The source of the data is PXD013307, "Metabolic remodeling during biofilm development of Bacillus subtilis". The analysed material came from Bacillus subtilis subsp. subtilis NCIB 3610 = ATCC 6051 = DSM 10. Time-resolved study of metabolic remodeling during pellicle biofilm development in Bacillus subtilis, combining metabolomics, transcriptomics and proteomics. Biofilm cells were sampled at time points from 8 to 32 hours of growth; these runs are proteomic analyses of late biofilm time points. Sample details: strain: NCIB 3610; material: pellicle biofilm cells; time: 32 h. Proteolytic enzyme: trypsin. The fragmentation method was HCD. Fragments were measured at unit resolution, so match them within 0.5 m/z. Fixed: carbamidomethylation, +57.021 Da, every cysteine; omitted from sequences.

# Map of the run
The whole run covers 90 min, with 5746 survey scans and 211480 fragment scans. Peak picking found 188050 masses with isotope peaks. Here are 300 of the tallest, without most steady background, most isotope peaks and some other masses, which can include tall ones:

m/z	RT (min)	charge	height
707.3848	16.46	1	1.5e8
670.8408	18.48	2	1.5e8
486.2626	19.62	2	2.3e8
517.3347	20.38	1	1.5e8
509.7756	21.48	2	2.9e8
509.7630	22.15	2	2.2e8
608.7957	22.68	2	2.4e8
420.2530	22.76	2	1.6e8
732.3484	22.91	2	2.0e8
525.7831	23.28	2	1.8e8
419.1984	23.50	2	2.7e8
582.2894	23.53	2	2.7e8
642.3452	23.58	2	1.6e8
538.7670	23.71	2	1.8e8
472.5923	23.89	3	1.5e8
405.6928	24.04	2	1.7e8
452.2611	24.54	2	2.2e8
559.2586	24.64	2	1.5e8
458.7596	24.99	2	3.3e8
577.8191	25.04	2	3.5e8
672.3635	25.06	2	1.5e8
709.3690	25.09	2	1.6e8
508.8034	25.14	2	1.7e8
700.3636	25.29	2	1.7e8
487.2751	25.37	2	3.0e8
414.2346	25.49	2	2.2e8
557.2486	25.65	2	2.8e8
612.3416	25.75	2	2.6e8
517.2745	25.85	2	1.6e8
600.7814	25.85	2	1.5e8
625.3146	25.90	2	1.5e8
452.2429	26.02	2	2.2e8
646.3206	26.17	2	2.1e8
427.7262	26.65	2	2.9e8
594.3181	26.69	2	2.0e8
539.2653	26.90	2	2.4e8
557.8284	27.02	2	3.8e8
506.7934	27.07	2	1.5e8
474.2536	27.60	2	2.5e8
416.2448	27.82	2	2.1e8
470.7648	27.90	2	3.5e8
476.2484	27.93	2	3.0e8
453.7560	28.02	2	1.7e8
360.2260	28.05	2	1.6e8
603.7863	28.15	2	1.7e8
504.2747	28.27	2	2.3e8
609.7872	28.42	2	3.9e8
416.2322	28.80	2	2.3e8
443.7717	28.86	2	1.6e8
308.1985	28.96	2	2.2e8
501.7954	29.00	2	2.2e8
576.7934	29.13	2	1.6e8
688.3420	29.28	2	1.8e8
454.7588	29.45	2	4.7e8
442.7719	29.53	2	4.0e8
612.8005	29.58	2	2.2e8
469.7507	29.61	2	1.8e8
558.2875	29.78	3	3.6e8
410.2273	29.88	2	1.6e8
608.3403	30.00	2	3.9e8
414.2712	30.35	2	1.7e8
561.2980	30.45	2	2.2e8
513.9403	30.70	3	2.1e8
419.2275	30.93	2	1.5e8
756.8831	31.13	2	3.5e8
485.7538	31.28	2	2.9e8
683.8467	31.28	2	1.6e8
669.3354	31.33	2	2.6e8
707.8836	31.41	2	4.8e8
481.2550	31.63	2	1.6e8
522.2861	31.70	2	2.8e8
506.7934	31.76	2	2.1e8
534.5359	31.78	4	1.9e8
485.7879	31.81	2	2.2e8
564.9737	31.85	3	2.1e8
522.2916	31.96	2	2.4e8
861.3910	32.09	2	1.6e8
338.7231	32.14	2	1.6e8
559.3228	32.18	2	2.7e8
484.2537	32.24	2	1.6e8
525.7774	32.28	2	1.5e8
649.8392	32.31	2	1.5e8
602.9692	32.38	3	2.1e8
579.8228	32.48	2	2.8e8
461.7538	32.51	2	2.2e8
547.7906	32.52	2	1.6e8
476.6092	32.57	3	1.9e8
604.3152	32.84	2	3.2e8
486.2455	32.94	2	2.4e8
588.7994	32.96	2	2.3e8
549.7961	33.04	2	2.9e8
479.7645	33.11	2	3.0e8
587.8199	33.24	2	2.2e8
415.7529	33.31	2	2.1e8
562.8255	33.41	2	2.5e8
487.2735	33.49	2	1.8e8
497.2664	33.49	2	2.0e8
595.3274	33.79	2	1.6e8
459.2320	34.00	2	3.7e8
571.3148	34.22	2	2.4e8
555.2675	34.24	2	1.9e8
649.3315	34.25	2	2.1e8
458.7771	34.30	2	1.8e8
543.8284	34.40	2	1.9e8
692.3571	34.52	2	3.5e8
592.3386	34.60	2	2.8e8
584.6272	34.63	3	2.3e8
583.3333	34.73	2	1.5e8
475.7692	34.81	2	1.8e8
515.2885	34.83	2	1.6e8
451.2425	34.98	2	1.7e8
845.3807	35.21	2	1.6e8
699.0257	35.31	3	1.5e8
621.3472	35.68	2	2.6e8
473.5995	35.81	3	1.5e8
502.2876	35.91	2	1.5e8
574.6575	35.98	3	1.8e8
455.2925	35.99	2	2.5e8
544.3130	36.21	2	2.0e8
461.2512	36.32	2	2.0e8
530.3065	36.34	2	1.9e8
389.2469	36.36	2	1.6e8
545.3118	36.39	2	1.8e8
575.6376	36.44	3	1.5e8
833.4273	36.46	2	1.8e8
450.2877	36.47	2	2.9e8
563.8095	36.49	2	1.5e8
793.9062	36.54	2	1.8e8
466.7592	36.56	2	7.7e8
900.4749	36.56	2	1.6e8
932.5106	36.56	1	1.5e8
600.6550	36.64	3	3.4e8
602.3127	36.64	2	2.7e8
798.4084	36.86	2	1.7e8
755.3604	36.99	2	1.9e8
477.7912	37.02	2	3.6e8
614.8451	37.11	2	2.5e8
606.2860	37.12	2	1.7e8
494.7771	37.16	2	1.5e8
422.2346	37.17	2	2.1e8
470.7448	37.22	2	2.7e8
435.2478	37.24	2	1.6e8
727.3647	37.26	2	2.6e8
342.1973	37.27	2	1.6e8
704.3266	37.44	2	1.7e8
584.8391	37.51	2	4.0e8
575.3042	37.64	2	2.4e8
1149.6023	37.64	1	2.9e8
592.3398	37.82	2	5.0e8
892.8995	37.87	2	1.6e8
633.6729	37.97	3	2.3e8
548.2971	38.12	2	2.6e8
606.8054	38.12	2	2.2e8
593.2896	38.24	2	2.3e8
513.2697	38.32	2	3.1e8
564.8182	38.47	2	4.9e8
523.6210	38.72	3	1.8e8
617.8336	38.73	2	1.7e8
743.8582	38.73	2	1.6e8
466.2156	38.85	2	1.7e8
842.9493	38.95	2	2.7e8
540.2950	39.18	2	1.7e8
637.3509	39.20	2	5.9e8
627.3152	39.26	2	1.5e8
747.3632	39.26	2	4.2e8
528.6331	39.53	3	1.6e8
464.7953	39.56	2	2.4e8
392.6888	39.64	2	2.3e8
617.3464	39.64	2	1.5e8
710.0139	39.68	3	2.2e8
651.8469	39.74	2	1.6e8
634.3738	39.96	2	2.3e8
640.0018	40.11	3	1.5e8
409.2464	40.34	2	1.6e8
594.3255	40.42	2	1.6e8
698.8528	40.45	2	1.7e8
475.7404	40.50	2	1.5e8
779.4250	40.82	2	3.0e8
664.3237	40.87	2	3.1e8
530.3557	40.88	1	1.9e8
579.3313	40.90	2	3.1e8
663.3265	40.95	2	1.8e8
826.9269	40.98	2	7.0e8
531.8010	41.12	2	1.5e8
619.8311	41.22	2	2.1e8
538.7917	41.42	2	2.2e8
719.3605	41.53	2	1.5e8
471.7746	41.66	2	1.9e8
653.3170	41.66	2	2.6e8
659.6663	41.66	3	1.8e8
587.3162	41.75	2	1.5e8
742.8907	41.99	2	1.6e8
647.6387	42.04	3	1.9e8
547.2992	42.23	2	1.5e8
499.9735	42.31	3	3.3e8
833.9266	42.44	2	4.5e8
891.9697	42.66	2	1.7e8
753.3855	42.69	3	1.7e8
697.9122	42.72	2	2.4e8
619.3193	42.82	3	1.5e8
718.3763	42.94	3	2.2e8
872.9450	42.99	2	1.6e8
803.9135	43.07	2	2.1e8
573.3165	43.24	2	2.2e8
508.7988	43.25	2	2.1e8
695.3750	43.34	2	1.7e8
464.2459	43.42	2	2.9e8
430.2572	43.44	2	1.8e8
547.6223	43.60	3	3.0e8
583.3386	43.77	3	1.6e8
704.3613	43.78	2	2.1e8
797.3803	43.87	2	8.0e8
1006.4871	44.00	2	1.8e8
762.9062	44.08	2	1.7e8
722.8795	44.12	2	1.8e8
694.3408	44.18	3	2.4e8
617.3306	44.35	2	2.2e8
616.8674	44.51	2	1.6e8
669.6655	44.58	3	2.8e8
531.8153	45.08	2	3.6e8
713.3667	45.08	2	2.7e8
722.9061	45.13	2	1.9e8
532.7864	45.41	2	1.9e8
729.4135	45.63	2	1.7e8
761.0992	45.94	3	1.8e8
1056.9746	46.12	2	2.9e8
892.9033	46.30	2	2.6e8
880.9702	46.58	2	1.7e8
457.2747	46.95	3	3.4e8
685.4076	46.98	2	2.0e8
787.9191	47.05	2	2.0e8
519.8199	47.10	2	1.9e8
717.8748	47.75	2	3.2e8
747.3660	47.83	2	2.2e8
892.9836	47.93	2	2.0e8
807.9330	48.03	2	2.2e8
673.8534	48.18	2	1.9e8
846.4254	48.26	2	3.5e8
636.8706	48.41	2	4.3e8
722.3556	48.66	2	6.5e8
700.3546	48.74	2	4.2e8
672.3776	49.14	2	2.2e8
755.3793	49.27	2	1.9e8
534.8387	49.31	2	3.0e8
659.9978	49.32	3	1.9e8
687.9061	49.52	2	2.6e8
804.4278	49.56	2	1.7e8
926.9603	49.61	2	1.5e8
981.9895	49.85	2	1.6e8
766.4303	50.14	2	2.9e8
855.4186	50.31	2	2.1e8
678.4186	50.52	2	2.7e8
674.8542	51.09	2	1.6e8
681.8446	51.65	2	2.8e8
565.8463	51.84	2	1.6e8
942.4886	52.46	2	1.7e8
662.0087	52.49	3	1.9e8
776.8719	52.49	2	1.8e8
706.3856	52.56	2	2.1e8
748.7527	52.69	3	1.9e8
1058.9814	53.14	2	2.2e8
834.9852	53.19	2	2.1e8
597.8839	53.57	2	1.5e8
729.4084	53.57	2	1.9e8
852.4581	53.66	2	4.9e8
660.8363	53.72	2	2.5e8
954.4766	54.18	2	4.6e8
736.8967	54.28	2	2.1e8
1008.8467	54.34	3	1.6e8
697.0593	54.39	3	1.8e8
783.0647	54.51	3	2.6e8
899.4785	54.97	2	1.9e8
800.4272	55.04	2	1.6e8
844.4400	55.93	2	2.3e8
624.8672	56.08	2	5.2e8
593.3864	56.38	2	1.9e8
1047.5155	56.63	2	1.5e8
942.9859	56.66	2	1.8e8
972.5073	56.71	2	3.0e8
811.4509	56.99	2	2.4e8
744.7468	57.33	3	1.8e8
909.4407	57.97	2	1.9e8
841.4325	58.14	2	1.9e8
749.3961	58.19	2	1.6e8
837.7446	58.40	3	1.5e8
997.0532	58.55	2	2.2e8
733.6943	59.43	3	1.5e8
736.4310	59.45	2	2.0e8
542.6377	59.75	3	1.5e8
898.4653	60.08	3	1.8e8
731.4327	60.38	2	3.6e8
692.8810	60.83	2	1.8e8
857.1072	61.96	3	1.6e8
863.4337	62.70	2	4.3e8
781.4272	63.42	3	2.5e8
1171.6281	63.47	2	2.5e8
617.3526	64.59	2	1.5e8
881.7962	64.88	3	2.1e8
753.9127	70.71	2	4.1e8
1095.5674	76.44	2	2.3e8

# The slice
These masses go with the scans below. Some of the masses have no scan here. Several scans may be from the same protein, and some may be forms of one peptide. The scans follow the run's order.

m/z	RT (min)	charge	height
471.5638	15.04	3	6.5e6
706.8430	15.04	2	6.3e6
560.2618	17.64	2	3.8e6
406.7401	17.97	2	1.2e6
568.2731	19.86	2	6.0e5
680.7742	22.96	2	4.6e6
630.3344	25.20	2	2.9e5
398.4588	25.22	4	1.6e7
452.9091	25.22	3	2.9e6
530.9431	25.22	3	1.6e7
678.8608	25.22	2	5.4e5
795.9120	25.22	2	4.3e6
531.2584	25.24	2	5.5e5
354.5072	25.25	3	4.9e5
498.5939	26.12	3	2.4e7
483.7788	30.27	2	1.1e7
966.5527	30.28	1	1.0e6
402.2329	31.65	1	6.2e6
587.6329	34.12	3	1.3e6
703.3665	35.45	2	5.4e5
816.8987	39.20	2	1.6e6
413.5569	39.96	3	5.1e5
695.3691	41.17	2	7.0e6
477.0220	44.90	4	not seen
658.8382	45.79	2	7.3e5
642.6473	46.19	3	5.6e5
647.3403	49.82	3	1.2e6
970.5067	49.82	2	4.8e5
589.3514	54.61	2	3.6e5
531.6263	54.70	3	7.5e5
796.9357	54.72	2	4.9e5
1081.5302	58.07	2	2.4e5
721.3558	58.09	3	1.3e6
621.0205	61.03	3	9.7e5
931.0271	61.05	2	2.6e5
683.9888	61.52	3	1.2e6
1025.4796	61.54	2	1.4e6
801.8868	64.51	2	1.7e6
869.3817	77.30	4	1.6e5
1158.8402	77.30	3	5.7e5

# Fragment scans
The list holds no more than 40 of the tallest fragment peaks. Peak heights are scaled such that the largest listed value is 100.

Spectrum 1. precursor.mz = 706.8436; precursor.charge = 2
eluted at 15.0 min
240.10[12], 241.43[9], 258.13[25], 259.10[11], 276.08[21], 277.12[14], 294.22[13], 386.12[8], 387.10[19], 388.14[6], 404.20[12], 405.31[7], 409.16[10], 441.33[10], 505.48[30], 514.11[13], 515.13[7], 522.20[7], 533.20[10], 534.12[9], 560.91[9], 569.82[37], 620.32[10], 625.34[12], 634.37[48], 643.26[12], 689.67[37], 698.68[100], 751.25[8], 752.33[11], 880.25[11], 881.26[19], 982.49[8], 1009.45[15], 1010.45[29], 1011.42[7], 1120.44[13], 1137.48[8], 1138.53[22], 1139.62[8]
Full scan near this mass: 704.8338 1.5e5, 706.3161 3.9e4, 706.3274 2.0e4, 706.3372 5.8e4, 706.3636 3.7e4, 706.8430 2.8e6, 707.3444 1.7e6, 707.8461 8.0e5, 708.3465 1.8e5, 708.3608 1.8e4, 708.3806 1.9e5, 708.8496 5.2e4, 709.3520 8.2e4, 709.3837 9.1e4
Annotation:
404.20	y3+ +QEK
533.20	y4+ +E
294.22	b2+ +HR
409.16	b3+ +D
522.20	b4+ +L
751.25	b6+ +TQ
1009.45	b8+ +EE
505.48	b8++
1137.48	b9+ +Q
258.13	y2-H2O+
386.12	y3-H2O+
1120.44	b9-NH3+
276.08	y2+ or b2-H2O+
698.68	parent-NH3++
Ranked matches:
1. HRDLTQEEQEK [very strong]
Protein: Glutamate--tRNA ligase (gltX, P22250)

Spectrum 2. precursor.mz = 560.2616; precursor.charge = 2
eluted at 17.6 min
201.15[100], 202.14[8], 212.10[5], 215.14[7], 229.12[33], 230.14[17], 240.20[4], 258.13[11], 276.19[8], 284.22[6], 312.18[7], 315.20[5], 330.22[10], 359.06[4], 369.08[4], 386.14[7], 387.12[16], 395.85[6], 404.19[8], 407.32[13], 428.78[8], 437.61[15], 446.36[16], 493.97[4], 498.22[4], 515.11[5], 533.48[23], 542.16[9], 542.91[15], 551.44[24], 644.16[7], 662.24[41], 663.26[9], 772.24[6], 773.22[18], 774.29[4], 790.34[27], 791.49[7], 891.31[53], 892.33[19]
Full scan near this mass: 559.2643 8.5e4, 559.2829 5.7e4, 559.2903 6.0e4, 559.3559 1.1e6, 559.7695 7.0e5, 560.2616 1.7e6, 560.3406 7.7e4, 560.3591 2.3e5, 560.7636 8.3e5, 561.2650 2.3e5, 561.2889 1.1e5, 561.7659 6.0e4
Annotation:
276.19	y2+ +EK
404.19	y3+ +Q
662.24	y5+ +EE
790.34	y6+ +Q
395.85	y6++
891.31	y7+ +T
446.36	y7++
229.12	b2+ +DL
330.22	b3+ +T
386.14	y3-H2O+
772.24	y6-H2O+
212.10	b2-NH3+
312.18	b3-H2O+
201.15	a2+
258.13	y2-H2O+ or y4-H2O++
551.44	parent-H2O++
663.26	y5+ 13C
791.49	y6+ 13C
892.33	y7+ 13C
Ranked matches:
1. DLTQEEQEK [very strong]
Protein: Glutamate--tRNA ligase (gltX, P22250)

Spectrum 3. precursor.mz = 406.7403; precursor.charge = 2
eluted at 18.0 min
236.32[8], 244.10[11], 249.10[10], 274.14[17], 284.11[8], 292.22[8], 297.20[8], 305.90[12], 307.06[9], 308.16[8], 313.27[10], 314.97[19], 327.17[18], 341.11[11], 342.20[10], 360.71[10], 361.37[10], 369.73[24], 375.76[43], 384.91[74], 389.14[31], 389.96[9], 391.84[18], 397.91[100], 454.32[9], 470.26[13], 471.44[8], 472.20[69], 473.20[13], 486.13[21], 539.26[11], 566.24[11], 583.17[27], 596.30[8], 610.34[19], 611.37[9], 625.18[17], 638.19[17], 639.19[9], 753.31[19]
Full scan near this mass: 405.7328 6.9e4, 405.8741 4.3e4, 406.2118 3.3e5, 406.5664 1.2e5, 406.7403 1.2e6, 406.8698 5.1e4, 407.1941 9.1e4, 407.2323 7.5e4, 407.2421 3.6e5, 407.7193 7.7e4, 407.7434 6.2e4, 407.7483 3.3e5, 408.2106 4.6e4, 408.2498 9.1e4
Annotation: none
Ranked matches: unassigned

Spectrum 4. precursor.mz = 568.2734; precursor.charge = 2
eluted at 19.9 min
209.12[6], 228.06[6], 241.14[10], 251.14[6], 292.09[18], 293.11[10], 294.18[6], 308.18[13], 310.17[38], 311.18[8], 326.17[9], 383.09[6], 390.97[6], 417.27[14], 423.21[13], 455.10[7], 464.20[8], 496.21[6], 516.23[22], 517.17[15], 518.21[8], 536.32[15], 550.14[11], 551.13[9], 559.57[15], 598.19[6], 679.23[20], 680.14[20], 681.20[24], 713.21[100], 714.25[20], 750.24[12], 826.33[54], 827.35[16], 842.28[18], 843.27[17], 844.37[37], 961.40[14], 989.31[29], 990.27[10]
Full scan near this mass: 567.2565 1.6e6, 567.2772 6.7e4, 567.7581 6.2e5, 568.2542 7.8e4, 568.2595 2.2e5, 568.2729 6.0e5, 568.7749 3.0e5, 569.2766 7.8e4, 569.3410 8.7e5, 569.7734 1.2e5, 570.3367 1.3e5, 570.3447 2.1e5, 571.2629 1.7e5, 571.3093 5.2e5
Annotation:
310.17	y2+ +YK
423.21	y3+ +I
598.19	b5+
713.21	b6+ +D
826.33	b7+ +I
989.31	b8+ +Y
292.09	y2-H2O+
961.40	a8+
714.25	b6+ 13C
827.35	b7+ 13C
990.27	b8+ 13C
Ranked matches:
1. (-17.03)-QSERNDIYK [very strong]
Protein: Glutamate--tRNA ligase (gltX, P22250)

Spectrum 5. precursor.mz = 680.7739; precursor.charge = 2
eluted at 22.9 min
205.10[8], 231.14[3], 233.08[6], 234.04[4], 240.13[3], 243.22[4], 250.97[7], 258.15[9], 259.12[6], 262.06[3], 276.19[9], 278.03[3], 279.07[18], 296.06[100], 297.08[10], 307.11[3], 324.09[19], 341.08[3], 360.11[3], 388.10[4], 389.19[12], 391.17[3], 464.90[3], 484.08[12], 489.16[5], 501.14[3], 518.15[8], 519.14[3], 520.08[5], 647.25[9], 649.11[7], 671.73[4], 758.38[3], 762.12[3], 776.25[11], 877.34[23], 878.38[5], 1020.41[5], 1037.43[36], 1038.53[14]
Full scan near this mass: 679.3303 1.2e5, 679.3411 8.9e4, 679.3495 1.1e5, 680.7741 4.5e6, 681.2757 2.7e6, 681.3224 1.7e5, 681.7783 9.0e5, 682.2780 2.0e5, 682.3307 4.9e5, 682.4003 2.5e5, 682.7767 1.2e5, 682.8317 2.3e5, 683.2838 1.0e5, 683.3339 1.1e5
Annotation:
276.19	y2+ +EK
389.19	y3+ +L
518.15	y4+ +E
647.25	y5+ +E
776.25	y6+ +E
877.34	y7+ +T
1037.43	y8+ +C
324.09	b2+ +CY
484.08	b3+ +C
258.15	y2-H2O+
501.14	y4-NH3+
758.38	y6-H2O+
1020.41	y8-NH3+
296.06	a2+
671.73	parent-H2O++
878.38	y7+ 13C
1038.53	y8+ 13C
Ranked matches:
1. CYCTEEELEK [very strong]
Protein: Glutamate--tRNA ligase (gltX, P22250)

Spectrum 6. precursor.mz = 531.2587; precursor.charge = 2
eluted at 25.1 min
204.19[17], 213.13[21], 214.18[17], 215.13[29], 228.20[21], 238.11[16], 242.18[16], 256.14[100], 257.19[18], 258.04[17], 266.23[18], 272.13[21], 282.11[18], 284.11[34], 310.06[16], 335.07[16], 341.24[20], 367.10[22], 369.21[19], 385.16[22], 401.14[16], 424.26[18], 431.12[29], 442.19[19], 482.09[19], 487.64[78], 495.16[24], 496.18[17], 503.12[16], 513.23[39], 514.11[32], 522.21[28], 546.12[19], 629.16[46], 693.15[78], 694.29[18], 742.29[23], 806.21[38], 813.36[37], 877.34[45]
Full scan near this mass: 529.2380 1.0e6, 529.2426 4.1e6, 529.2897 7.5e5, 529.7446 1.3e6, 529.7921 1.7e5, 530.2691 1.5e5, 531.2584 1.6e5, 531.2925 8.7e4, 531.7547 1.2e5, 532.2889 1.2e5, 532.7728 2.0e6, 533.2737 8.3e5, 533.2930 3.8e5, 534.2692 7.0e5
Annotation:
284.11	y2+ +HK
431.12	y3+ +M(+15.99)
546.12	y4+ +D
693.15	y5+ +F
806.21	y6+ +L
877.34	y7+ +A
487.64	y8++ +P
256.14	b3+ +SPA
369.21	b4+ +L
266.23	y2-H2O+
238.11	b3-H2O+
228.20	a3+
522.21	parent-H2O++
694.29	y5+ 13C
Ranked matches:
1. SPALFDM(+15.99)HK [very strong]
Protein: Glutamate--tRNA ligase (gltX, P22250)

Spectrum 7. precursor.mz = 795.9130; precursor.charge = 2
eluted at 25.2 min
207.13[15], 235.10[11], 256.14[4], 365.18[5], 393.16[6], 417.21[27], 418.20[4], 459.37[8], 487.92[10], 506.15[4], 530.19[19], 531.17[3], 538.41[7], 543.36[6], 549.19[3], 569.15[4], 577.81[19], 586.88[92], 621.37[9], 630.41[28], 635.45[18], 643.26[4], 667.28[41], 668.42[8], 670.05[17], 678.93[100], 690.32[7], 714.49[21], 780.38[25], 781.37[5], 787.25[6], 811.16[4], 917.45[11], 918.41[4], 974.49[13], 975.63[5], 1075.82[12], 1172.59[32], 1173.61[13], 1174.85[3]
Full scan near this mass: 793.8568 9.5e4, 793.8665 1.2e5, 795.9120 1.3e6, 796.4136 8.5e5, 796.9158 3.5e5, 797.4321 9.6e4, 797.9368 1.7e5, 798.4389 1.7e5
Annotation:
417.21	y4+
530.19	y5+ +I
667.28	y6+ +H
780.38	y7+ +L
917.45	y8+ +H
459.37	y8++
974.49	y9+ +G
487.92	y9++
538.41	y10++ +T
1172.59	y11+ +P
586.88	y11++
630.41	y12++ +S
678.93	y13++ +P
714.49	y14++ +A
235.10	b2+ +YA
577.81	y11-H2O++
621.37	y12-H2O++
670.05	y13-H2O++
207.13	a2+
418.20	y4+ 13C
531.17	y5+ 13C
668.42	y6+ 13C
781.37	y7+ 13C
918.41	y8+ 13C
975.63	y9+ 13C
1173.61	y11+ 13C
Ranked matches:
1. YAPSPTGHLHIGNAR [very strong]
Protein: Glutamate--tRNA ligase (gltX, P22250)

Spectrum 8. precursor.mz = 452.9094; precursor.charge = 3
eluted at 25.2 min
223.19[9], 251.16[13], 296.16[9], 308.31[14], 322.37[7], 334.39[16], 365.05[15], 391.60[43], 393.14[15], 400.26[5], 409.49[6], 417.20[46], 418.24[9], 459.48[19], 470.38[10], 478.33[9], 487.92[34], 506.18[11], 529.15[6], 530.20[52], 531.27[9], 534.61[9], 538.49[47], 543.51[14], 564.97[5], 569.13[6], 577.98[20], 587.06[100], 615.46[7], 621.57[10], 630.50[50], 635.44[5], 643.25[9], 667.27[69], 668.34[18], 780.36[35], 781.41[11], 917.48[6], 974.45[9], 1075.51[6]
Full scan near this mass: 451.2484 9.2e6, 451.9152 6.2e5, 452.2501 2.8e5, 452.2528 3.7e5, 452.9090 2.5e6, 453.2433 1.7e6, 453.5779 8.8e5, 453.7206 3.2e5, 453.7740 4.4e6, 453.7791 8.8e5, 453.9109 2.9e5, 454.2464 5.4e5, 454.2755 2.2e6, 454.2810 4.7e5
Relative to scan 7, the neutral mass is about 234.11 Da lighter. The two peak together, so the shorter may have broken off the longer in the ion source. The peaks in common include scan 7's y7+, y8+, y8++, y9+, y9++, y10++, y11++ and y12++.
Annotation:
417.20	y4+
530.20	y5+ +I
667.27	y6+ +H
334.39	y6++
223.19	y6+++
780.36	y7+ +L
917.48	y8+ +H
459.48	y8++
974.45	y9+ +G
487.92	y9++
1075.51	y10+ +T
538.49	y10++
587.06	y11++ +P
391.60	y11+++
630.50	y12++ +S
400.26	y4-NH3+
529.15	y10-H2O++
577.98	y11-H2O++
365.05	b4-H2O+
418.24	y4+ 13C
531.27	y5+ 13C
668.34	y6+ 13C
781.41	y7+ 13C
Ranked matches:
1. PSPTGHLHIGNAR [very strong]
Protein: Glutamate--tRNA ligase (gltX, P22250)

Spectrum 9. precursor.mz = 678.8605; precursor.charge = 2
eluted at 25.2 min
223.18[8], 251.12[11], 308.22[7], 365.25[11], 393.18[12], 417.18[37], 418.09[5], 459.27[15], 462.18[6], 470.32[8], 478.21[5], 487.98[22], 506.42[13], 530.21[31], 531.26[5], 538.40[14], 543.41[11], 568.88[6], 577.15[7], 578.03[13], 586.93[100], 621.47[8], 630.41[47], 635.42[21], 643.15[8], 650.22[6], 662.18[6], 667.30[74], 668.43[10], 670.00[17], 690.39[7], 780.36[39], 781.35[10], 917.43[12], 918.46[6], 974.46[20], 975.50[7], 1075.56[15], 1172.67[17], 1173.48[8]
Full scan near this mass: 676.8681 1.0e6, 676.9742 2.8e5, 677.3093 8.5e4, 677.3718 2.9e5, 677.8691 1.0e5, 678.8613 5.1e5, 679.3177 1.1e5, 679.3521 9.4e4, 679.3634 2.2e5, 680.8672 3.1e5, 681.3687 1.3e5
The same neutral mass as scan 8, in a different charge state and at about the same time. Recurring here: that scan's y8+, y8++, y9+, y9++, y10+, y10++, y11++ and y12++.
Annotation:
417.18	y4+
530.21	y5+ +I
667.30	y6+ +H
780.36	y7+ +L
917.43	y8+ +H
459.27	y8++
974.46	y9+ +G
487.98	y9++
1075.56	y10+ +T
538.40	y10++
1172.67	y11+ +P
586.93	y11++
630.41	y12++ +S
577.15	b6+
690.39	b7+ +L
650.22	y6-NH3+
621.47	y12-H2O++
365.25	b4-H2O+
670.00	parent-H2O++
418.09	y4+ 13C
531.26	y5+ 13C
668.43	y6+ 13C
781.35	y7+ 13C
918.46	y8+ 13C
975.50	y9+ 13C
1173.48	y11+ 13C
Ranked matches:
1. PSPTGHLHIGNAR [very strong]
Protein: Glutamate--tRNA ligase (gltX, P22250)

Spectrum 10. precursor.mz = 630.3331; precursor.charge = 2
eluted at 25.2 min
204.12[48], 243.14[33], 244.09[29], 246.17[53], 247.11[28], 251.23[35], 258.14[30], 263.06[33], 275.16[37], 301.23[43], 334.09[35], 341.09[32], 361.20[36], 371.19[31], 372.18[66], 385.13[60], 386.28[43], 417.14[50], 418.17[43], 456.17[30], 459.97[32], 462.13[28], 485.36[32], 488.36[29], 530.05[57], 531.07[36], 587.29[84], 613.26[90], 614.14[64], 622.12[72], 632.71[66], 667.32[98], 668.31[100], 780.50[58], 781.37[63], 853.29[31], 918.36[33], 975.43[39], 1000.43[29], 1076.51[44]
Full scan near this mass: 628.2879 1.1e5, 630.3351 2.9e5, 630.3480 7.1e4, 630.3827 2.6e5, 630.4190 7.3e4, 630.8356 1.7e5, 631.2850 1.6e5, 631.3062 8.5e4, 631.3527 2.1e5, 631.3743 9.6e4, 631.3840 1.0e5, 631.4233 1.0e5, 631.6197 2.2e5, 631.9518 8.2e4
Relative to scan 8, the neutral mass is about 97.05 Da lighter. The two peak together, so the shorter may have broken off the longer in the ion source. The peaks in common include scan 8's y4+, y6+, y6++ and y7+.
Annotation:
246.17	y2+ +AR
417.14	y4+ +GN
667.32	y6+ +HI
334.09	y6++
780.50	y7+ +L
462.13	b5-H2O+
258.14	a3+
Ranked matches:
1. SPTGHLHIGNAR [very strong]
Protein: Glutamate--tRNA ligase (gltX, P22250)

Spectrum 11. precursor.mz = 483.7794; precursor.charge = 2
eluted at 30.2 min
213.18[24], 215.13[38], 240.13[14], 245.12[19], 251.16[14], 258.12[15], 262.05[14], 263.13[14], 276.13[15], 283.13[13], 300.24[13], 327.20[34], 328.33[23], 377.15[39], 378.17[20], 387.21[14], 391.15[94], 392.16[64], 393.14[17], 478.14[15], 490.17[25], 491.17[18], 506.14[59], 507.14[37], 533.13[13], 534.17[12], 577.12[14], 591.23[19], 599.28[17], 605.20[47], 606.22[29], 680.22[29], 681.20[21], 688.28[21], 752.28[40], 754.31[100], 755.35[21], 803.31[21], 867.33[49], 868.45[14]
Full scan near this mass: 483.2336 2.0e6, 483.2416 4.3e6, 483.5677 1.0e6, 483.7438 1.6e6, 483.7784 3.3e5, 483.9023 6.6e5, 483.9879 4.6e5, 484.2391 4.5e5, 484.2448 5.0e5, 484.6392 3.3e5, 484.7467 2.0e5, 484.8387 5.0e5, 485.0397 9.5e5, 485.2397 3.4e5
Annotation:
276.13	y2+ +EK
377.15	y3+ +T
490.17	y4+ +L
591.23	y5+ +T
754.31	y6+ +Y
867.33	y7+ +I
213.18	b2+ +VI
755.35	y6+ 13C
868.45	y7+ 13C
Ranked matches:
1. VIYTLTEK [very strong]
Protein: HTH-type transcriptional regulator YodB (yodB, O34844)

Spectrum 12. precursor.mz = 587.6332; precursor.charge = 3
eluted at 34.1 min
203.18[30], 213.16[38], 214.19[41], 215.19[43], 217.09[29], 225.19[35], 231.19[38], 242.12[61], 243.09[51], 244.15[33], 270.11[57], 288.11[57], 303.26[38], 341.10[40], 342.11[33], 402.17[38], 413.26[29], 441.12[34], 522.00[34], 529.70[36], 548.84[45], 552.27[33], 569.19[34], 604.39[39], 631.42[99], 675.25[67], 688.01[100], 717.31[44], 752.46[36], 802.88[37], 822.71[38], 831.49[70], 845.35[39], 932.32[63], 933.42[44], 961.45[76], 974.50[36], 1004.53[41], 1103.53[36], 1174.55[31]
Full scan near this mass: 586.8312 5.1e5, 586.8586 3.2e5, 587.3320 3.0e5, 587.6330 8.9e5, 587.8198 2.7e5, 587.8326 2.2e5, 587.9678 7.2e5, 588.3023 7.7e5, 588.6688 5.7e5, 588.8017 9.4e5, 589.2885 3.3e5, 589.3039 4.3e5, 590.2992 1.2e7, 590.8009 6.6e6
Annotation:
303.26	y2+ +RK
402.17	y3+ +V
717.31	y5+ +EW
845.35	y6+ +Q
974.50	y7+ +E
1103.53	y8+ +E
552.27	y8++
1174.55	y9+ +A
631.42	y10++ +S
688.01	y11++ +L
752.46	y12++ +E
802.88	y13++ +T
831.49	y14++ +G
Ranked matches:
1. VGTELSAEEQEWVRK [very strong]
Protein: Glutamate--tRNA ligase (gltX, P22250)

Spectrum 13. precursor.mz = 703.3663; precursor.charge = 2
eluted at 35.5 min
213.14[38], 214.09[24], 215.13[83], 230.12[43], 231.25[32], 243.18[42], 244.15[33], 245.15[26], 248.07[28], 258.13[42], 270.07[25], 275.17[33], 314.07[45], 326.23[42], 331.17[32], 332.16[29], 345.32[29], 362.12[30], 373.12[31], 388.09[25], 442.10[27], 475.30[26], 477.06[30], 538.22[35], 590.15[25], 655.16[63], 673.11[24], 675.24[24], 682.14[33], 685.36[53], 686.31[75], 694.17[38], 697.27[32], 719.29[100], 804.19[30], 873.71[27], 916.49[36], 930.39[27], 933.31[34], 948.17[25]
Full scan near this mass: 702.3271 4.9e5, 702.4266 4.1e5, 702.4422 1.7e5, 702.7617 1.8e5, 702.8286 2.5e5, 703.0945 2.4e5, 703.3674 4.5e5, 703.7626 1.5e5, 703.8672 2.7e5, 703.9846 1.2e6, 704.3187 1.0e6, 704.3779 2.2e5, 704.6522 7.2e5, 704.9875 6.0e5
Annotation:
275.17	y2+ +QK
362.12	y3+ +S
475.30	y4+ +I
719.29	y6+ +PM(+15.99)
933.31	y8+ +TI
243.18	b2+ +EI
215.13	a2+
694.17	parent-H2O++
Ranked matches:
1. EITETIPM(+15.99)ISQK [very strong]
Protein: HTH-type transcriptional regulator YodB (yodB, O34844)

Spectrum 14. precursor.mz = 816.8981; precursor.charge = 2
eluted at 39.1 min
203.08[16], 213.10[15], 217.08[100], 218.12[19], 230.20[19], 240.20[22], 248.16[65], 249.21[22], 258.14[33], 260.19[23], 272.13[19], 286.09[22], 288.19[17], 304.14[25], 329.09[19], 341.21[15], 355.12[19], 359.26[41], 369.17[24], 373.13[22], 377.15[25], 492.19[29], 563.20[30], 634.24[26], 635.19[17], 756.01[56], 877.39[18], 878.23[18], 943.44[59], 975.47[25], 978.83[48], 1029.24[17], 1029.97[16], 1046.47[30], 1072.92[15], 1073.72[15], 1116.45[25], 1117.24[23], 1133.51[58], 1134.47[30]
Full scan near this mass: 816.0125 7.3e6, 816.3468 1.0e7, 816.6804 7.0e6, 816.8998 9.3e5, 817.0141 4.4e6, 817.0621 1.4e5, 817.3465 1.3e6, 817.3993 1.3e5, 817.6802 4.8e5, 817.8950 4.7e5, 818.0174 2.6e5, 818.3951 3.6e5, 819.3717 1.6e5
Annotation:
975.47	y7+
1046.47	y8+ +A
1133.51	y9+ +S
258.14	b3+ +VGT
1116.45	y9-NH3+
240.20	b3-H2O+
369.17	b4-H2O+
230.20	a3+
359.26	a4+
1134.47	y9+ 13C
Ranked matches:
1. VGTELSAEEQEWVR [strong]
Protein: Glutamate--tRNA ligase (gltX, P22250)

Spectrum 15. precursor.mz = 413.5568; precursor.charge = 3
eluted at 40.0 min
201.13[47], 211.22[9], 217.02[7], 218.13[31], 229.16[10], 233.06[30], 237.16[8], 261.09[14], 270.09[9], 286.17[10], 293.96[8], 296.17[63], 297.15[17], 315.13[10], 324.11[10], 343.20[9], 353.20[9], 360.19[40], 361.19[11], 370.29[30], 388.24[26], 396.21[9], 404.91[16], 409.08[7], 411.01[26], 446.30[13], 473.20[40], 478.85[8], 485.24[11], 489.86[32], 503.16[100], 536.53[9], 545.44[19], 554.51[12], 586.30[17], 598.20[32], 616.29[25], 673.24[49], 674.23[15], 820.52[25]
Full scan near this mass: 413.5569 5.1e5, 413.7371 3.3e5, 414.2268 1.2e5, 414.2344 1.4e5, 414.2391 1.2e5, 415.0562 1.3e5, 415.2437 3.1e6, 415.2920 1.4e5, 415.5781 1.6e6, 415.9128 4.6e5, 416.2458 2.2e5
Annotation:
360.19	y3+ +GKR
473.20	y4+ +L
237.16	y4++
586.30	y5+ +L
293.96	y5++
673.24	y6+ +S
820.52	y7+ +F
411.01	y7++
446.30	y8++ +A
489.86	y9++ +S
554.51	y10++ +E
261.09	b2+ +ME
286.17	y2-NH3+
343.20	y3-NH3+
545.44	y10-H2O++
233.06	a2+
361.19	y3+ 13C
674.23	y6+ 13C
Ranked matches:
1. MESAFSLLGKR [very strong]
Protein: HTH-type transcriptional regulator YodB (yodB, O34844)

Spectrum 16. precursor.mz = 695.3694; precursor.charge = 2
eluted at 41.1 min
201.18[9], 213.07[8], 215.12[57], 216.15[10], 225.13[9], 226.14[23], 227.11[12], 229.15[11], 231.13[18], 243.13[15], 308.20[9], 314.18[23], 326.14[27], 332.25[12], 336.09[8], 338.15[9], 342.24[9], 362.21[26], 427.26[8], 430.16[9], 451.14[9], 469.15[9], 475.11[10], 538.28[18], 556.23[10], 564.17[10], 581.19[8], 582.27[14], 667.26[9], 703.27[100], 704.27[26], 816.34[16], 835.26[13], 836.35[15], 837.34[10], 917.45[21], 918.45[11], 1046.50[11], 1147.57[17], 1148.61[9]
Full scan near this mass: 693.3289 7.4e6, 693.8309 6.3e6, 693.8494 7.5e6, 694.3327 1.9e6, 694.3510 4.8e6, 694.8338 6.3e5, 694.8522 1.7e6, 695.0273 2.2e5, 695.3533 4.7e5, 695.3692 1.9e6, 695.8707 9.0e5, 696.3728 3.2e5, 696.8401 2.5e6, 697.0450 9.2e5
Against scan 13, the neutral mass is about 15.99 Da lighter. The peaks in common include scan 13's b2+, y3+ and y4+. Moved by the same mass: that scan's y6+ to 703.27, y8+ to 917.45.
Annotation:
362.21	y3+ +SQK
475.11	y4+ +I
703.27	y6+ +PM
816.34	y7+ +I
917.45	y8+ +T
1046.50	y9+ +E
1147.57	y10+ +T
243.13	b2+ +EI
225.13	b2-H2O+
326.14	b3-H2O+
556.23	b5-H2O+
215.12	a2+
704.27	y6+ 13C
918.45	y8+ 13C
1148.61	y10+ 13C
Ranked matches:
1. EITETIPMISQK [very strong]
Protein: HTH-type transcriptional regulator YodB (yodB, O34844)

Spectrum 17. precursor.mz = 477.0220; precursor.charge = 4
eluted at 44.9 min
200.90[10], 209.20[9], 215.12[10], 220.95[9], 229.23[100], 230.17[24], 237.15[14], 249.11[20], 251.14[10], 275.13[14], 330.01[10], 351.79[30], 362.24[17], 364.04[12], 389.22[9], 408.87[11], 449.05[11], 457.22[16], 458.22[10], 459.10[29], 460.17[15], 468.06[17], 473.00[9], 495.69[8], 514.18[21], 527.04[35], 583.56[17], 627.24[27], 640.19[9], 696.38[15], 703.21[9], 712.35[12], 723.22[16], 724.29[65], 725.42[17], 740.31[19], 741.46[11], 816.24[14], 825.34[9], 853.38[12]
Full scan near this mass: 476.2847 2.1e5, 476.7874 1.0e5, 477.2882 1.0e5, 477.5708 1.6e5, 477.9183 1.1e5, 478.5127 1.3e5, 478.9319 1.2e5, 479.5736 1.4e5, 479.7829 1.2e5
Annotation:
457.22	y4+
703.21	y6+ +MD
816.24	y7+ +L
408.87	y7++
527.04	y9++ +HV
696.38	y12++ +LII
514.18	b4+
627.24	b5+ +L
740.31	b6+ +I
853.38	b7+ +I
495.69	b8++ +H
712.35	a6+
229.23	b3++ or y4++
583.56	y10++ or y15+++
741.46	b6+ 13C
Ranked matches:
1. RWNGLIIHVLMDGPKR [very strong]
Protein: HTH-type transcriptional regulator YodB (yodB, O34844)

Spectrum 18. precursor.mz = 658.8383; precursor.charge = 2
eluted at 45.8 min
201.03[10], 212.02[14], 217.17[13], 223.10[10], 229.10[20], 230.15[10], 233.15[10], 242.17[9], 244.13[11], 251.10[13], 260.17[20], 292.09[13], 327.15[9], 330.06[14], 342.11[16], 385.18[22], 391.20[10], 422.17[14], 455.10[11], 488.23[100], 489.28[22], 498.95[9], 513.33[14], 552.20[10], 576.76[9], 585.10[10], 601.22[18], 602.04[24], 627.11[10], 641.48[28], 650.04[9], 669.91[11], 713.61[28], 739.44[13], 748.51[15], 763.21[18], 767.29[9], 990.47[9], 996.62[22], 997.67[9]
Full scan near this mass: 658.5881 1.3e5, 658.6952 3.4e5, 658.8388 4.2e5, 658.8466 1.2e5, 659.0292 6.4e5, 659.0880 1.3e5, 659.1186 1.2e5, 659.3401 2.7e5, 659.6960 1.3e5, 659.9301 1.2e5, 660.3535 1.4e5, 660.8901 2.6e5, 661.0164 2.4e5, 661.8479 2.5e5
Annotation:
260.17	y2+ +LK
391.20	y3+ +M
488.23	y4+ +P
601.22	y5+ +I
748.51	y6+ +F
990.47	y8+ +NQ
602.04	y10++ +PD
212.02	b2+ +NP
327.15	b3+ +D
242.17	y2-H2O+
552.20	b5-NH3+
650.04	parent-H2O++
489.28	y4+ 13C
Ranked matches:
1. NPDNQFIPMLK [very strong]
Protein: Deferrochelatase (efeB, P39597)

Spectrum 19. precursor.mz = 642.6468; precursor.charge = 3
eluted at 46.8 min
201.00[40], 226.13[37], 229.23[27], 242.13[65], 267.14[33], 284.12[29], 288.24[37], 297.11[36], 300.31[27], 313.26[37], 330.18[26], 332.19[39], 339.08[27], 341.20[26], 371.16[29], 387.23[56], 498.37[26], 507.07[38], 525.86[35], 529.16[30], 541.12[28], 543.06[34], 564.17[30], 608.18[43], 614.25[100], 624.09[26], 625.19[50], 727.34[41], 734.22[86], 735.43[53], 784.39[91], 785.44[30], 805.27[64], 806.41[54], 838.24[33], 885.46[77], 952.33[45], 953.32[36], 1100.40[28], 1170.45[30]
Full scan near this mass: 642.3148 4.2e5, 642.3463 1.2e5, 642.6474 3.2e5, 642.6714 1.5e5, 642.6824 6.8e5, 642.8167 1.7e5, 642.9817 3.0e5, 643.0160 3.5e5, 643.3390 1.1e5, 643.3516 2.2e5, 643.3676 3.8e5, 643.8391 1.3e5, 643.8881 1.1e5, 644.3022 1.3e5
Annotation: none
Ranked matches: no peptide assigned

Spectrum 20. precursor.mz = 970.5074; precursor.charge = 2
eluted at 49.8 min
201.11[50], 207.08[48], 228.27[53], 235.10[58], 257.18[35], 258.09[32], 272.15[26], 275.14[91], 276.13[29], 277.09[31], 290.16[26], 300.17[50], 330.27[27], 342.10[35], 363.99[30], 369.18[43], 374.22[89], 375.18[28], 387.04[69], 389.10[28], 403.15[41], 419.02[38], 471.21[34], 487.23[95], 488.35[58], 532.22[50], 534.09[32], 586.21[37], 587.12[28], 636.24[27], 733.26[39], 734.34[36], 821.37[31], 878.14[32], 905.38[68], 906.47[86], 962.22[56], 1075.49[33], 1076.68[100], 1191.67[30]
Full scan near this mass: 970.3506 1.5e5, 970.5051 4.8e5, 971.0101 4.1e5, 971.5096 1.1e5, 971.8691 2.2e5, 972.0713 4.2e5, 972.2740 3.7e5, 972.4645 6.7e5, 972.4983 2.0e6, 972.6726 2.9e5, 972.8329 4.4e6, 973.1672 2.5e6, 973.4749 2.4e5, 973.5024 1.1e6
Annotation:
275.14	y2+ +KK
374.22	y3+ +V
487.23	y4+ +I
586.21	y5+ +V
733.26	y6+ +F
905.38	y8+ +GD
1075.49	y10+ +GI
300.17	b3+ +GEI
387.04	b4+ +S
534.09	b5+ +F
272.15	a3+
375.18	y3+ 13C
Ranked matches:
1. GEISFESDGIGDFVIVKK [very strong]
Protein: Glutamate--tRNA ligase (gltX, P22250)

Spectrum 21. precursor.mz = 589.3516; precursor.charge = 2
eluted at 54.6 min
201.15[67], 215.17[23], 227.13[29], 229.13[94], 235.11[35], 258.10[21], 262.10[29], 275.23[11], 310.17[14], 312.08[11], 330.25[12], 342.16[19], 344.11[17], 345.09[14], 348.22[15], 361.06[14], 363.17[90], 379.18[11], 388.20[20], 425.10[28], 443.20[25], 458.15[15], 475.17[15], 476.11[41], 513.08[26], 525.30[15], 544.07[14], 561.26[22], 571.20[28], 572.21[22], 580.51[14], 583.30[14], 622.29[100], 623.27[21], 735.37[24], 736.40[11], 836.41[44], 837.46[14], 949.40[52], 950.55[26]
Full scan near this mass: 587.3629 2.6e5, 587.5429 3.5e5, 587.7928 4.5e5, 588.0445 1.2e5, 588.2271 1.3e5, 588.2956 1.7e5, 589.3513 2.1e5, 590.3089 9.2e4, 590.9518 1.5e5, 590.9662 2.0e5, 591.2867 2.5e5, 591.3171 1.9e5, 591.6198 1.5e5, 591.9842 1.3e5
Annotation:
275.23	y2+ +QK
388.20	y3+ +L
525.30	y4+ +H
622.29	y5+ +P
735.37	y6+ +L
836.41	y7+ +T
949.40	y8+ +L
475.17	y8++
229.13	b2+ +VE
342.16	b3+ +L
443.20	b4+ +T
258.10	y2-NH3+
425.10	b4-H2O+
201.15	a2+
580.51	parent-H2O++
623.27	y5+ 13C
736.40	y6+ 13C
837.46	y7+ 13C
950.55	y8+ 13C
Ranked matches:
1. VELTLPHLQK [very strong]
Protein: Glutamate--tRNA ligase (gltX, P22250)

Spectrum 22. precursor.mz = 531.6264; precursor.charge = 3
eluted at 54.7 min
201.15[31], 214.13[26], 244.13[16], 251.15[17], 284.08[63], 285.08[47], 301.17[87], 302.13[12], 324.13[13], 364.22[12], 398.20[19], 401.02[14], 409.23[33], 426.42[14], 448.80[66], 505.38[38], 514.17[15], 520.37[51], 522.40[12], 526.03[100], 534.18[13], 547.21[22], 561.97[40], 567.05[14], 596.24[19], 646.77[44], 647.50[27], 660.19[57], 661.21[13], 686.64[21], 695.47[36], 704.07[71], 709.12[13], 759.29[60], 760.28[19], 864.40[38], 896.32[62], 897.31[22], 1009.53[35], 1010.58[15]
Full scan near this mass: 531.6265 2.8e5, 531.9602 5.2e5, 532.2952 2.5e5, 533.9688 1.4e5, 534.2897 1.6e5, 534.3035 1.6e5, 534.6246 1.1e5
Annotation:
244.13	y2+ +PK
301.17	y3+ +G
547.21	y5+ +MD
660.19	y6+ +L
759.29	y7+ +V
896.32	y8+ +H
448.80	y8++
1009.53	y9+ +I
505.38	y9++
561.97	y10++ +I
704.07	y13++ +NGL
398.20	y4-H2O+
646.77	b11++ or y12++
661.21	y6+ 13C
760.28	y7+ 13C
897.31	y8+ 13C
1010.58	y9+ 13C
Ranked matches:
1. WNGLIIHVLMDGPK [very strong]
Protein: HTH-type transcriptional regulator YodB (yodB, O34844)

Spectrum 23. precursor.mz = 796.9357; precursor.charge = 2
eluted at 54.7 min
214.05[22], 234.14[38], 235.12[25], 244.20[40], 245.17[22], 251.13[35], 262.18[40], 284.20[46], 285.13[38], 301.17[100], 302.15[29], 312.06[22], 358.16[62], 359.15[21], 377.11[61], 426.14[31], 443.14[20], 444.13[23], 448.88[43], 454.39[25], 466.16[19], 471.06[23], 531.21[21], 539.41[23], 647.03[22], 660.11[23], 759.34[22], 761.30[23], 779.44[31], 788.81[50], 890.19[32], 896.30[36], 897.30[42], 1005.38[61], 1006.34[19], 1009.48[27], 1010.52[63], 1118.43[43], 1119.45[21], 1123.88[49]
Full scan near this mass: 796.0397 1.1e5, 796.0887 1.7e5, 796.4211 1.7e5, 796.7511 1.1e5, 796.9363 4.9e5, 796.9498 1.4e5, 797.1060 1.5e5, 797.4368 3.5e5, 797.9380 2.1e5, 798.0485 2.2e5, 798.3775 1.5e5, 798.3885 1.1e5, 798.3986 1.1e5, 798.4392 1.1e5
Same neutral mass as scan 22, in a different charge state and at about the same time. Recurring here: scan 22's y2+, y6+, y7+, y8+, y8++ and y9+.
Annotation:
244.20	y2+ +PK
660.11	y6+
759.34	y7+ +V
896.30	y8+ +H
448.88	y8++
1009.48	y9+ +I
358.16	b3+ +WNG
471.06	b4+ +L
454.39	b4-NH3+
443.14	a4+
301.17	y3+ or b2+
647.03	y12++ or b11++
359.15	b3+ 13C
Ranked matches:
1. WNGLIIHVLMDGPK [very strong]
Protein: HTH-type transcriptional regulator YodB (yodB, O34844)

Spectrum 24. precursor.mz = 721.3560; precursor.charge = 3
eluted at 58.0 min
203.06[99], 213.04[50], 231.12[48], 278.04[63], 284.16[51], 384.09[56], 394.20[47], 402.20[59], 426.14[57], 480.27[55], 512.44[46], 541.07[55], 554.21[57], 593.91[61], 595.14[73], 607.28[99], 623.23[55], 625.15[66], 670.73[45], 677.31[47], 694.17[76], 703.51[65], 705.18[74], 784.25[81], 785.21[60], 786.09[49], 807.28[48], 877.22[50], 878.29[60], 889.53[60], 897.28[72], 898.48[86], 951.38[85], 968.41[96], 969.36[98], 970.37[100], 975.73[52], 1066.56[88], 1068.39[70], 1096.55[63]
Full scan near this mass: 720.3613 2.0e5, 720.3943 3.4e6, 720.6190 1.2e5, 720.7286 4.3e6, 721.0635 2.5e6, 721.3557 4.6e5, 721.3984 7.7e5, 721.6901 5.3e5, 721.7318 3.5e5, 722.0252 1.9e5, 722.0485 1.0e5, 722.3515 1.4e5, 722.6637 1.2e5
Annotation:
278.04	y2+ +MK
554.21	y4+ +YL
784.25	y6+ +DD
897.28	y7+ +I
968.41	y8+ +A
402.20	b4+
877.22	b8+
384.09	b4-H2O+
Ranked matches:
1. KDGTPTYNFAVAIDDYLMK [strong]
Protein: Glutamate--tRNA ligase (gltX, P22250)

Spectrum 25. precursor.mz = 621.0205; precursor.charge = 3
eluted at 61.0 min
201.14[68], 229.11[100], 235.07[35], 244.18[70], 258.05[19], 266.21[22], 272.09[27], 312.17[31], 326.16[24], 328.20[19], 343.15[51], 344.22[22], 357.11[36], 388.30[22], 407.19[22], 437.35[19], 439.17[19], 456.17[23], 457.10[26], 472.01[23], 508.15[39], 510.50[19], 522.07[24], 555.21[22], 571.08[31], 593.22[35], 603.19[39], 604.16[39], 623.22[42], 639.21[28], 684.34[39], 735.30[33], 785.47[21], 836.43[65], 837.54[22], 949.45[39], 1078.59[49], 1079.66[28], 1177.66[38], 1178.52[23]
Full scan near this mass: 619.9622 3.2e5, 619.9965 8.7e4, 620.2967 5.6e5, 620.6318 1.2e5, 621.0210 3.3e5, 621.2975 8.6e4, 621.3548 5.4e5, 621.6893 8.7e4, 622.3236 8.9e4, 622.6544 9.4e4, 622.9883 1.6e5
Compared with scan 21, this peptide measures about 683.35 Da heavier. The peaks in common include scan 21's y3+, y6+, y7+ and y8+.
Annotation:
388.30	y3+ +LQK
735.30	y6+ +LPH
836.43	y7+ +T
949.45	y8+ +L
1078.59	y9+ +E
1177.66	y10+ +V
639.21	y11++ +V
229.11	b2+ +LD
457.10	b4+ +LD
684.34	b6+ +QV
258.05	y2-NH3+
439.17	b4-H2O+
201.14	a2+
555.21	b10-H2O++ or b10-NH3++
837.54	y7+ 13C
1079.66	y9+ 13C
1178.52	y10+ 13C
Ranked matches:
1. LDLDQVVELTLPHLQK [very strong]
Protein: Glutamate--tRNA ligase (gltX, P22250)

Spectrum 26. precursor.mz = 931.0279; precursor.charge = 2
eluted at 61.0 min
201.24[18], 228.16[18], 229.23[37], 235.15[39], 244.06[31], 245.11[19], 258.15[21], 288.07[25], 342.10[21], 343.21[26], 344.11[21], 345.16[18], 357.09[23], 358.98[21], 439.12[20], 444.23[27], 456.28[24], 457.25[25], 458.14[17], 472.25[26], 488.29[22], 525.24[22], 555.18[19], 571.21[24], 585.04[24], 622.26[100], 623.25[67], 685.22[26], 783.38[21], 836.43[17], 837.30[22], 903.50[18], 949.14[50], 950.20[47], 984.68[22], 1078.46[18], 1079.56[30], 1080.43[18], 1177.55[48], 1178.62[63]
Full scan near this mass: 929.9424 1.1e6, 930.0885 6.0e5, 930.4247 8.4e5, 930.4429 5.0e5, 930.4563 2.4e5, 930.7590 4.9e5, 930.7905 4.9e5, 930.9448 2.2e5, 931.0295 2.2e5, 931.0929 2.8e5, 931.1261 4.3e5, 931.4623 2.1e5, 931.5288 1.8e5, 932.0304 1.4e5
The same neutral mass as scan 25, at another charge and at about the same time. Shared peaks include scan 25's b2+, b4+, y7+, y9+ and y10+.
Annotation:
525.24	y4+
622.26	y5+ +P
836.43	y7+ +TL
1078.46	y9+ +EL
1177.55	y10+ +V
229.23	b2+ +LD
342.10	b3+ +L
457.25	b4+ +D
585.04	b5+ +Q
783.38	b7+ +VV
258.15	y2-NH3+
439.12	b4-H2O+
201.24	a2+
Ranked matches:
1. LDLDQVVELTLPHLQK [very strong]
Protein: Glutamate--tRNA ligase (gltX, P22250)

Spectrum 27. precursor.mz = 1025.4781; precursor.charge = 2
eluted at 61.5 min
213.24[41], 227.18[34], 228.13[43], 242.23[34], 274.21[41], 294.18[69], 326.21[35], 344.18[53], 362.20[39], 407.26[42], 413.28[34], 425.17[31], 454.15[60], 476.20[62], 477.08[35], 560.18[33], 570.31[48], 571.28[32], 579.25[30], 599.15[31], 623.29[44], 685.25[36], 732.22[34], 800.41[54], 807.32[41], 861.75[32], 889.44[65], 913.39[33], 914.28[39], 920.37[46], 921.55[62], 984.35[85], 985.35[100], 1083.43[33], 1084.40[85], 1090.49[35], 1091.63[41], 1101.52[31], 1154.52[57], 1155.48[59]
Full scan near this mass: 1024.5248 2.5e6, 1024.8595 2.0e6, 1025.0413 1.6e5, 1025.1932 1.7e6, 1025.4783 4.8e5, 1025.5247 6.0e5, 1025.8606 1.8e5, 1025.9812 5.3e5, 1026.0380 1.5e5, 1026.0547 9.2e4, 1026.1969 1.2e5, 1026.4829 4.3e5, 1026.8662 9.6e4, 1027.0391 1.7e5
Annotation:
294.18	y2+ +M(+15.99)K
407.26	y3+ +L
570.31	y4+ +Y
685.25	y5+ +D
800.41	y6+ +D
913.39	y7+ +I
984.35	y8+ +A
1083.43	y9+ +V
1154.52	y10+ +A
274.21	b3+ +DGT
454.15	b5-H2O+
Ranked matches:
1. DGTPTYNFAVAIDDYLM(+15.99)K [very strong]
Protein: Glutamate--tRNA ligase (gltX, P22250)

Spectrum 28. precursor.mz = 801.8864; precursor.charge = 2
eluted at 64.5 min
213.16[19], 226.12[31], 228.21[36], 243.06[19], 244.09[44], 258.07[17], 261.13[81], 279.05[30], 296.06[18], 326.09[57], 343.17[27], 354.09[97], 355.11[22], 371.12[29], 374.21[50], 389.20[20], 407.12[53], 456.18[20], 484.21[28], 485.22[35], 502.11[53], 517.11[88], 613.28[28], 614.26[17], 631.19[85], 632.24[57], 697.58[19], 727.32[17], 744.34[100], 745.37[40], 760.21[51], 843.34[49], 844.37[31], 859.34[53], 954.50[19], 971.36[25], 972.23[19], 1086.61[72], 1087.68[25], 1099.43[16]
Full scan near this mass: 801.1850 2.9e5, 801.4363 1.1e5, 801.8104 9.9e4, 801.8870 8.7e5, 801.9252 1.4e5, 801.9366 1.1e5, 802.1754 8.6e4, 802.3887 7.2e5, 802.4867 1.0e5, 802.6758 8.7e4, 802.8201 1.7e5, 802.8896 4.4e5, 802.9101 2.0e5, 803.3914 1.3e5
Annotation:
407.12	y3+ +FLK
631.19	y5+ +SH
760.21	y6+ +E
843.34	b7+
243.06	y2-NH3+
389.20	y3-H2O+
613.28	y5-H2O+
971.36	y8-H2O+
844.37	b7+ 13C
Ranked matches:
1. YMFDGKTESHFLK [very weak]
Protein: Transport permease protein (J5227_03795, A0A8B5NL33), if the peptide is right

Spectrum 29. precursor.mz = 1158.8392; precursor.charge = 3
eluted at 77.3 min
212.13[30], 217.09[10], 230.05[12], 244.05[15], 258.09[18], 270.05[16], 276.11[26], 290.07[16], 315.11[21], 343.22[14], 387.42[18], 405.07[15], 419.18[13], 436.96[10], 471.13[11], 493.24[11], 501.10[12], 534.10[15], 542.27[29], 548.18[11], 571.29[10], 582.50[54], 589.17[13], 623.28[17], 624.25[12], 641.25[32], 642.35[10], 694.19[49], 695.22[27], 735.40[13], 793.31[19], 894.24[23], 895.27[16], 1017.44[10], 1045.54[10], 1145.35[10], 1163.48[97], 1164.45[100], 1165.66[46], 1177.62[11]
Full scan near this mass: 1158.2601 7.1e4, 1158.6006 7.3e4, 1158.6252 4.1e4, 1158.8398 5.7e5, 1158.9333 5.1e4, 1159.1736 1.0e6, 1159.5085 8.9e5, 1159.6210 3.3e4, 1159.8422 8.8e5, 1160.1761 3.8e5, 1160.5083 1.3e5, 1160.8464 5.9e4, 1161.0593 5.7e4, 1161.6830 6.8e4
Annotation:
276.11	y2+ +EK
405.07	y3+ +E
534.10	y4+ +E
694.19	y5+ +C
793.31	y6+ +V
894.24	y7+ +T
1163.48	y10+ +PGD
582.50	y10++
230.05	b3+ +GTA
343.22	b4+ +L
471.13	b5+ +Q
542.27	b6+ +A
641.25	b7+ +V
1045.54	b10+ +FQE
258.09	y2-H2O+
1145.35	y10-H2O+
212.13	b3-H2O+
623.28	b7-H2O+
315.11	a4+
1017.44	a10+
642.35	b7+ 13C
695.22	y5+ 13C
895.27	y7+ 13C
Ranked matches:
1. GTALQAVFQEMQAWADQFCEPGDTVCEEEK [strong]
Protein: HTH-type transcriptional regulator YodB (yodB, O34844)

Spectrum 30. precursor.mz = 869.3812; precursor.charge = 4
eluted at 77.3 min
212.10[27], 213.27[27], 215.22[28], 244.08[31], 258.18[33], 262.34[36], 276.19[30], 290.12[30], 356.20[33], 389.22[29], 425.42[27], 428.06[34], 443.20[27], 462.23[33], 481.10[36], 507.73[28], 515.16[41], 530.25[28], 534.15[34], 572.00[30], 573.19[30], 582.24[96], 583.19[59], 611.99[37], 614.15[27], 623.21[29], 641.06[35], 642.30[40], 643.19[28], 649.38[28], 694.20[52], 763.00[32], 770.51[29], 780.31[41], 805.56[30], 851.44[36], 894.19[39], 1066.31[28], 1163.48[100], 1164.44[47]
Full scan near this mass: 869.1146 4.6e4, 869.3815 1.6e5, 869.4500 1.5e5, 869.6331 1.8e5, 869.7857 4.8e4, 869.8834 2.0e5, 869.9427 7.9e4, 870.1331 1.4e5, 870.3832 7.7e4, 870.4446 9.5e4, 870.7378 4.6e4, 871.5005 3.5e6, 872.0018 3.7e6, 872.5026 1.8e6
Same neutral mass as scan 29, in a different charge state and at about the same time. Shared peaks include that scan's y2+, y4+, y5+, y7+, y10+ and y10++.
Annotation:
276.19	y2+ +EK
534.15	y4+ +EE
694.20	y5+ +C
894.19	y7+ +TV
1066.31	y9+ +GD
1163.48	y10+ +P
582.24	y10++
212.10	b3-H2O+
623.21	b7-H2O+
443.20	a5+
1164.44	y10+ 13C
Ranked matches:
1. GTALQAVFQEMQAWADQFCEPGDTVCEEEK [weak]
Protein: HTH-type transcriptional regulator YodB (yodB, O34844), if the peptide is right

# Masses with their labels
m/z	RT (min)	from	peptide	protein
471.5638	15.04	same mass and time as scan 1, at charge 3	HRDLTQEEQEK	gltX
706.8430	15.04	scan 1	HRDLTQEEQEK	gltX
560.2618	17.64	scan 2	DLTQEEQEK	gltX
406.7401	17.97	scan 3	not assigned	-
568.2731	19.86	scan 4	(-17.03)-QSERNDIYK	gltX
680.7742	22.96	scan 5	CYCTEEELEK	gltX
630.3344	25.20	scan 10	SPTGHLHIGNAR	gltX
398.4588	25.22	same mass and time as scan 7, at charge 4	YAPSPTGHLHIGNAR	gltX
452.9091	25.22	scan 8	PSPTGHLHIGNAR	gltX
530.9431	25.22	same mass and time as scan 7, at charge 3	YAPSPTGHLHIGNAR	gltX
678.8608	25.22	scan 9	PSPTGHLHIGNAR	gltX
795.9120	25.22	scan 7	YAPSPTGHLHIGNAR	gltX
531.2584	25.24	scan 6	SPALFDM(+15.99)HK	gltX
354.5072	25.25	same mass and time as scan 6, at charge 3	SPALFDM(+15.99)HK	gltX
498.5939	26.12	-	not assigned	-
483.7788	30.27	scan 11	VIYTLTEK	yodB
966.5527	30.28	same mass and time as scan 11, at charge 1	VIYTLTEK	yodB
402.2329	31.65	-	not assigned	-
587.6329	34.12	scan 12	VGTELSAEEQEWVRK	gltX
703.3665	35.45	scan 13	EITETIPM(+15.99)ISQK	yodB
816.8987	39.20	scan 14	VGTELSAEEQEWVR	gltX
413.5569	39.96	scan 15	MESAFSLLGKR	yodB
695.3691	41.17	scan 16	EITETIPMISQK	yodB
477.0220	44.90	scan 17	RWNGLIIHVLMDGPKR	yodB
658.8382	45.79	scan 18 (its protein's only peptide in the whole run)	NPDNQFIPMLK	efeB (rests on one peptide)
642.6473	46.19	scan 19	not assigned	-
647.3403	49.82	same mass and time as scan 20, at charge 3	GEISFESDGIGDFVIVKK	gltX
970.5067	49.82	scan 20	GEISFESDGIGDFVIVKK	gltX
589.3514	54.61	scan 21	VELTLPHLQK	gltX
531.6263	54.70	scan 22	WNGLIIHVLMDGPK	yodB
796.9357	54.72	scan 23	WNGLIIHVLMDGPK	yodB
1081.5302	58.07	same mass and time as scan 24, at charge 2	KDGTPTYNFAVAIDDYLMK	gltX
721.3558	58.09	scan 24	KDGTPTYNFAVAIDDYLMK	gltX
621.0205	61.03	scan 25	LDLDQVVELTLPHLQK	gltX
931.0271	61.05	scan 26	LDLDQVVELTLPHLQK	gltX
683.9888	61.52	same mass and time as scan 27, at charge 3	DGTPTYNFAVAIDDYLM(+15.99)K	gltX
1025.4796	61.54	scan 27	DGTPTYNFAVAIDDYLM(+15.99)K	gltX
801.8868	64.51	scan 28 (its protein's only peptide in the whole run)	YMFDGKTESHFLK (only a guess)	Transport permease protein (A0A8B5NL33), if the peptide is right (rests on one peptide)
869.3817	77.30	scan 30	GTALQAVFQEMQAWADQFCEPGDTVCEEEK (uncertain)	yodB, if the peptide is right
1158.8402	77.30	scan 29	GTALQAVFQEMQAWADQFCEPGDTVCEEEK	yodB

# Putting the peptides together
- Scans 1, 2, 4, 5, 6, 7, 8, 9, 10, 12, 14, 20, 21, 24, 25, 26 and 27: 15 peptides of Glutamate--tRNA ligase (gltX, P22250). These scans cover residues 9-23, 85-93, 108-117, 135-145, 173-208, 312-320, 332-347 and 351-365 of its 483 residues.
- Scans 11, 13, 15, 16, 17, 22, 23 and 29: 6 peptides of HTH-type transcriptional regulator YodB (yodB, O34844). These scans cover residues 9-34, 37-48 and 75-112 of its 112 residues. Scan 30 may belong here too.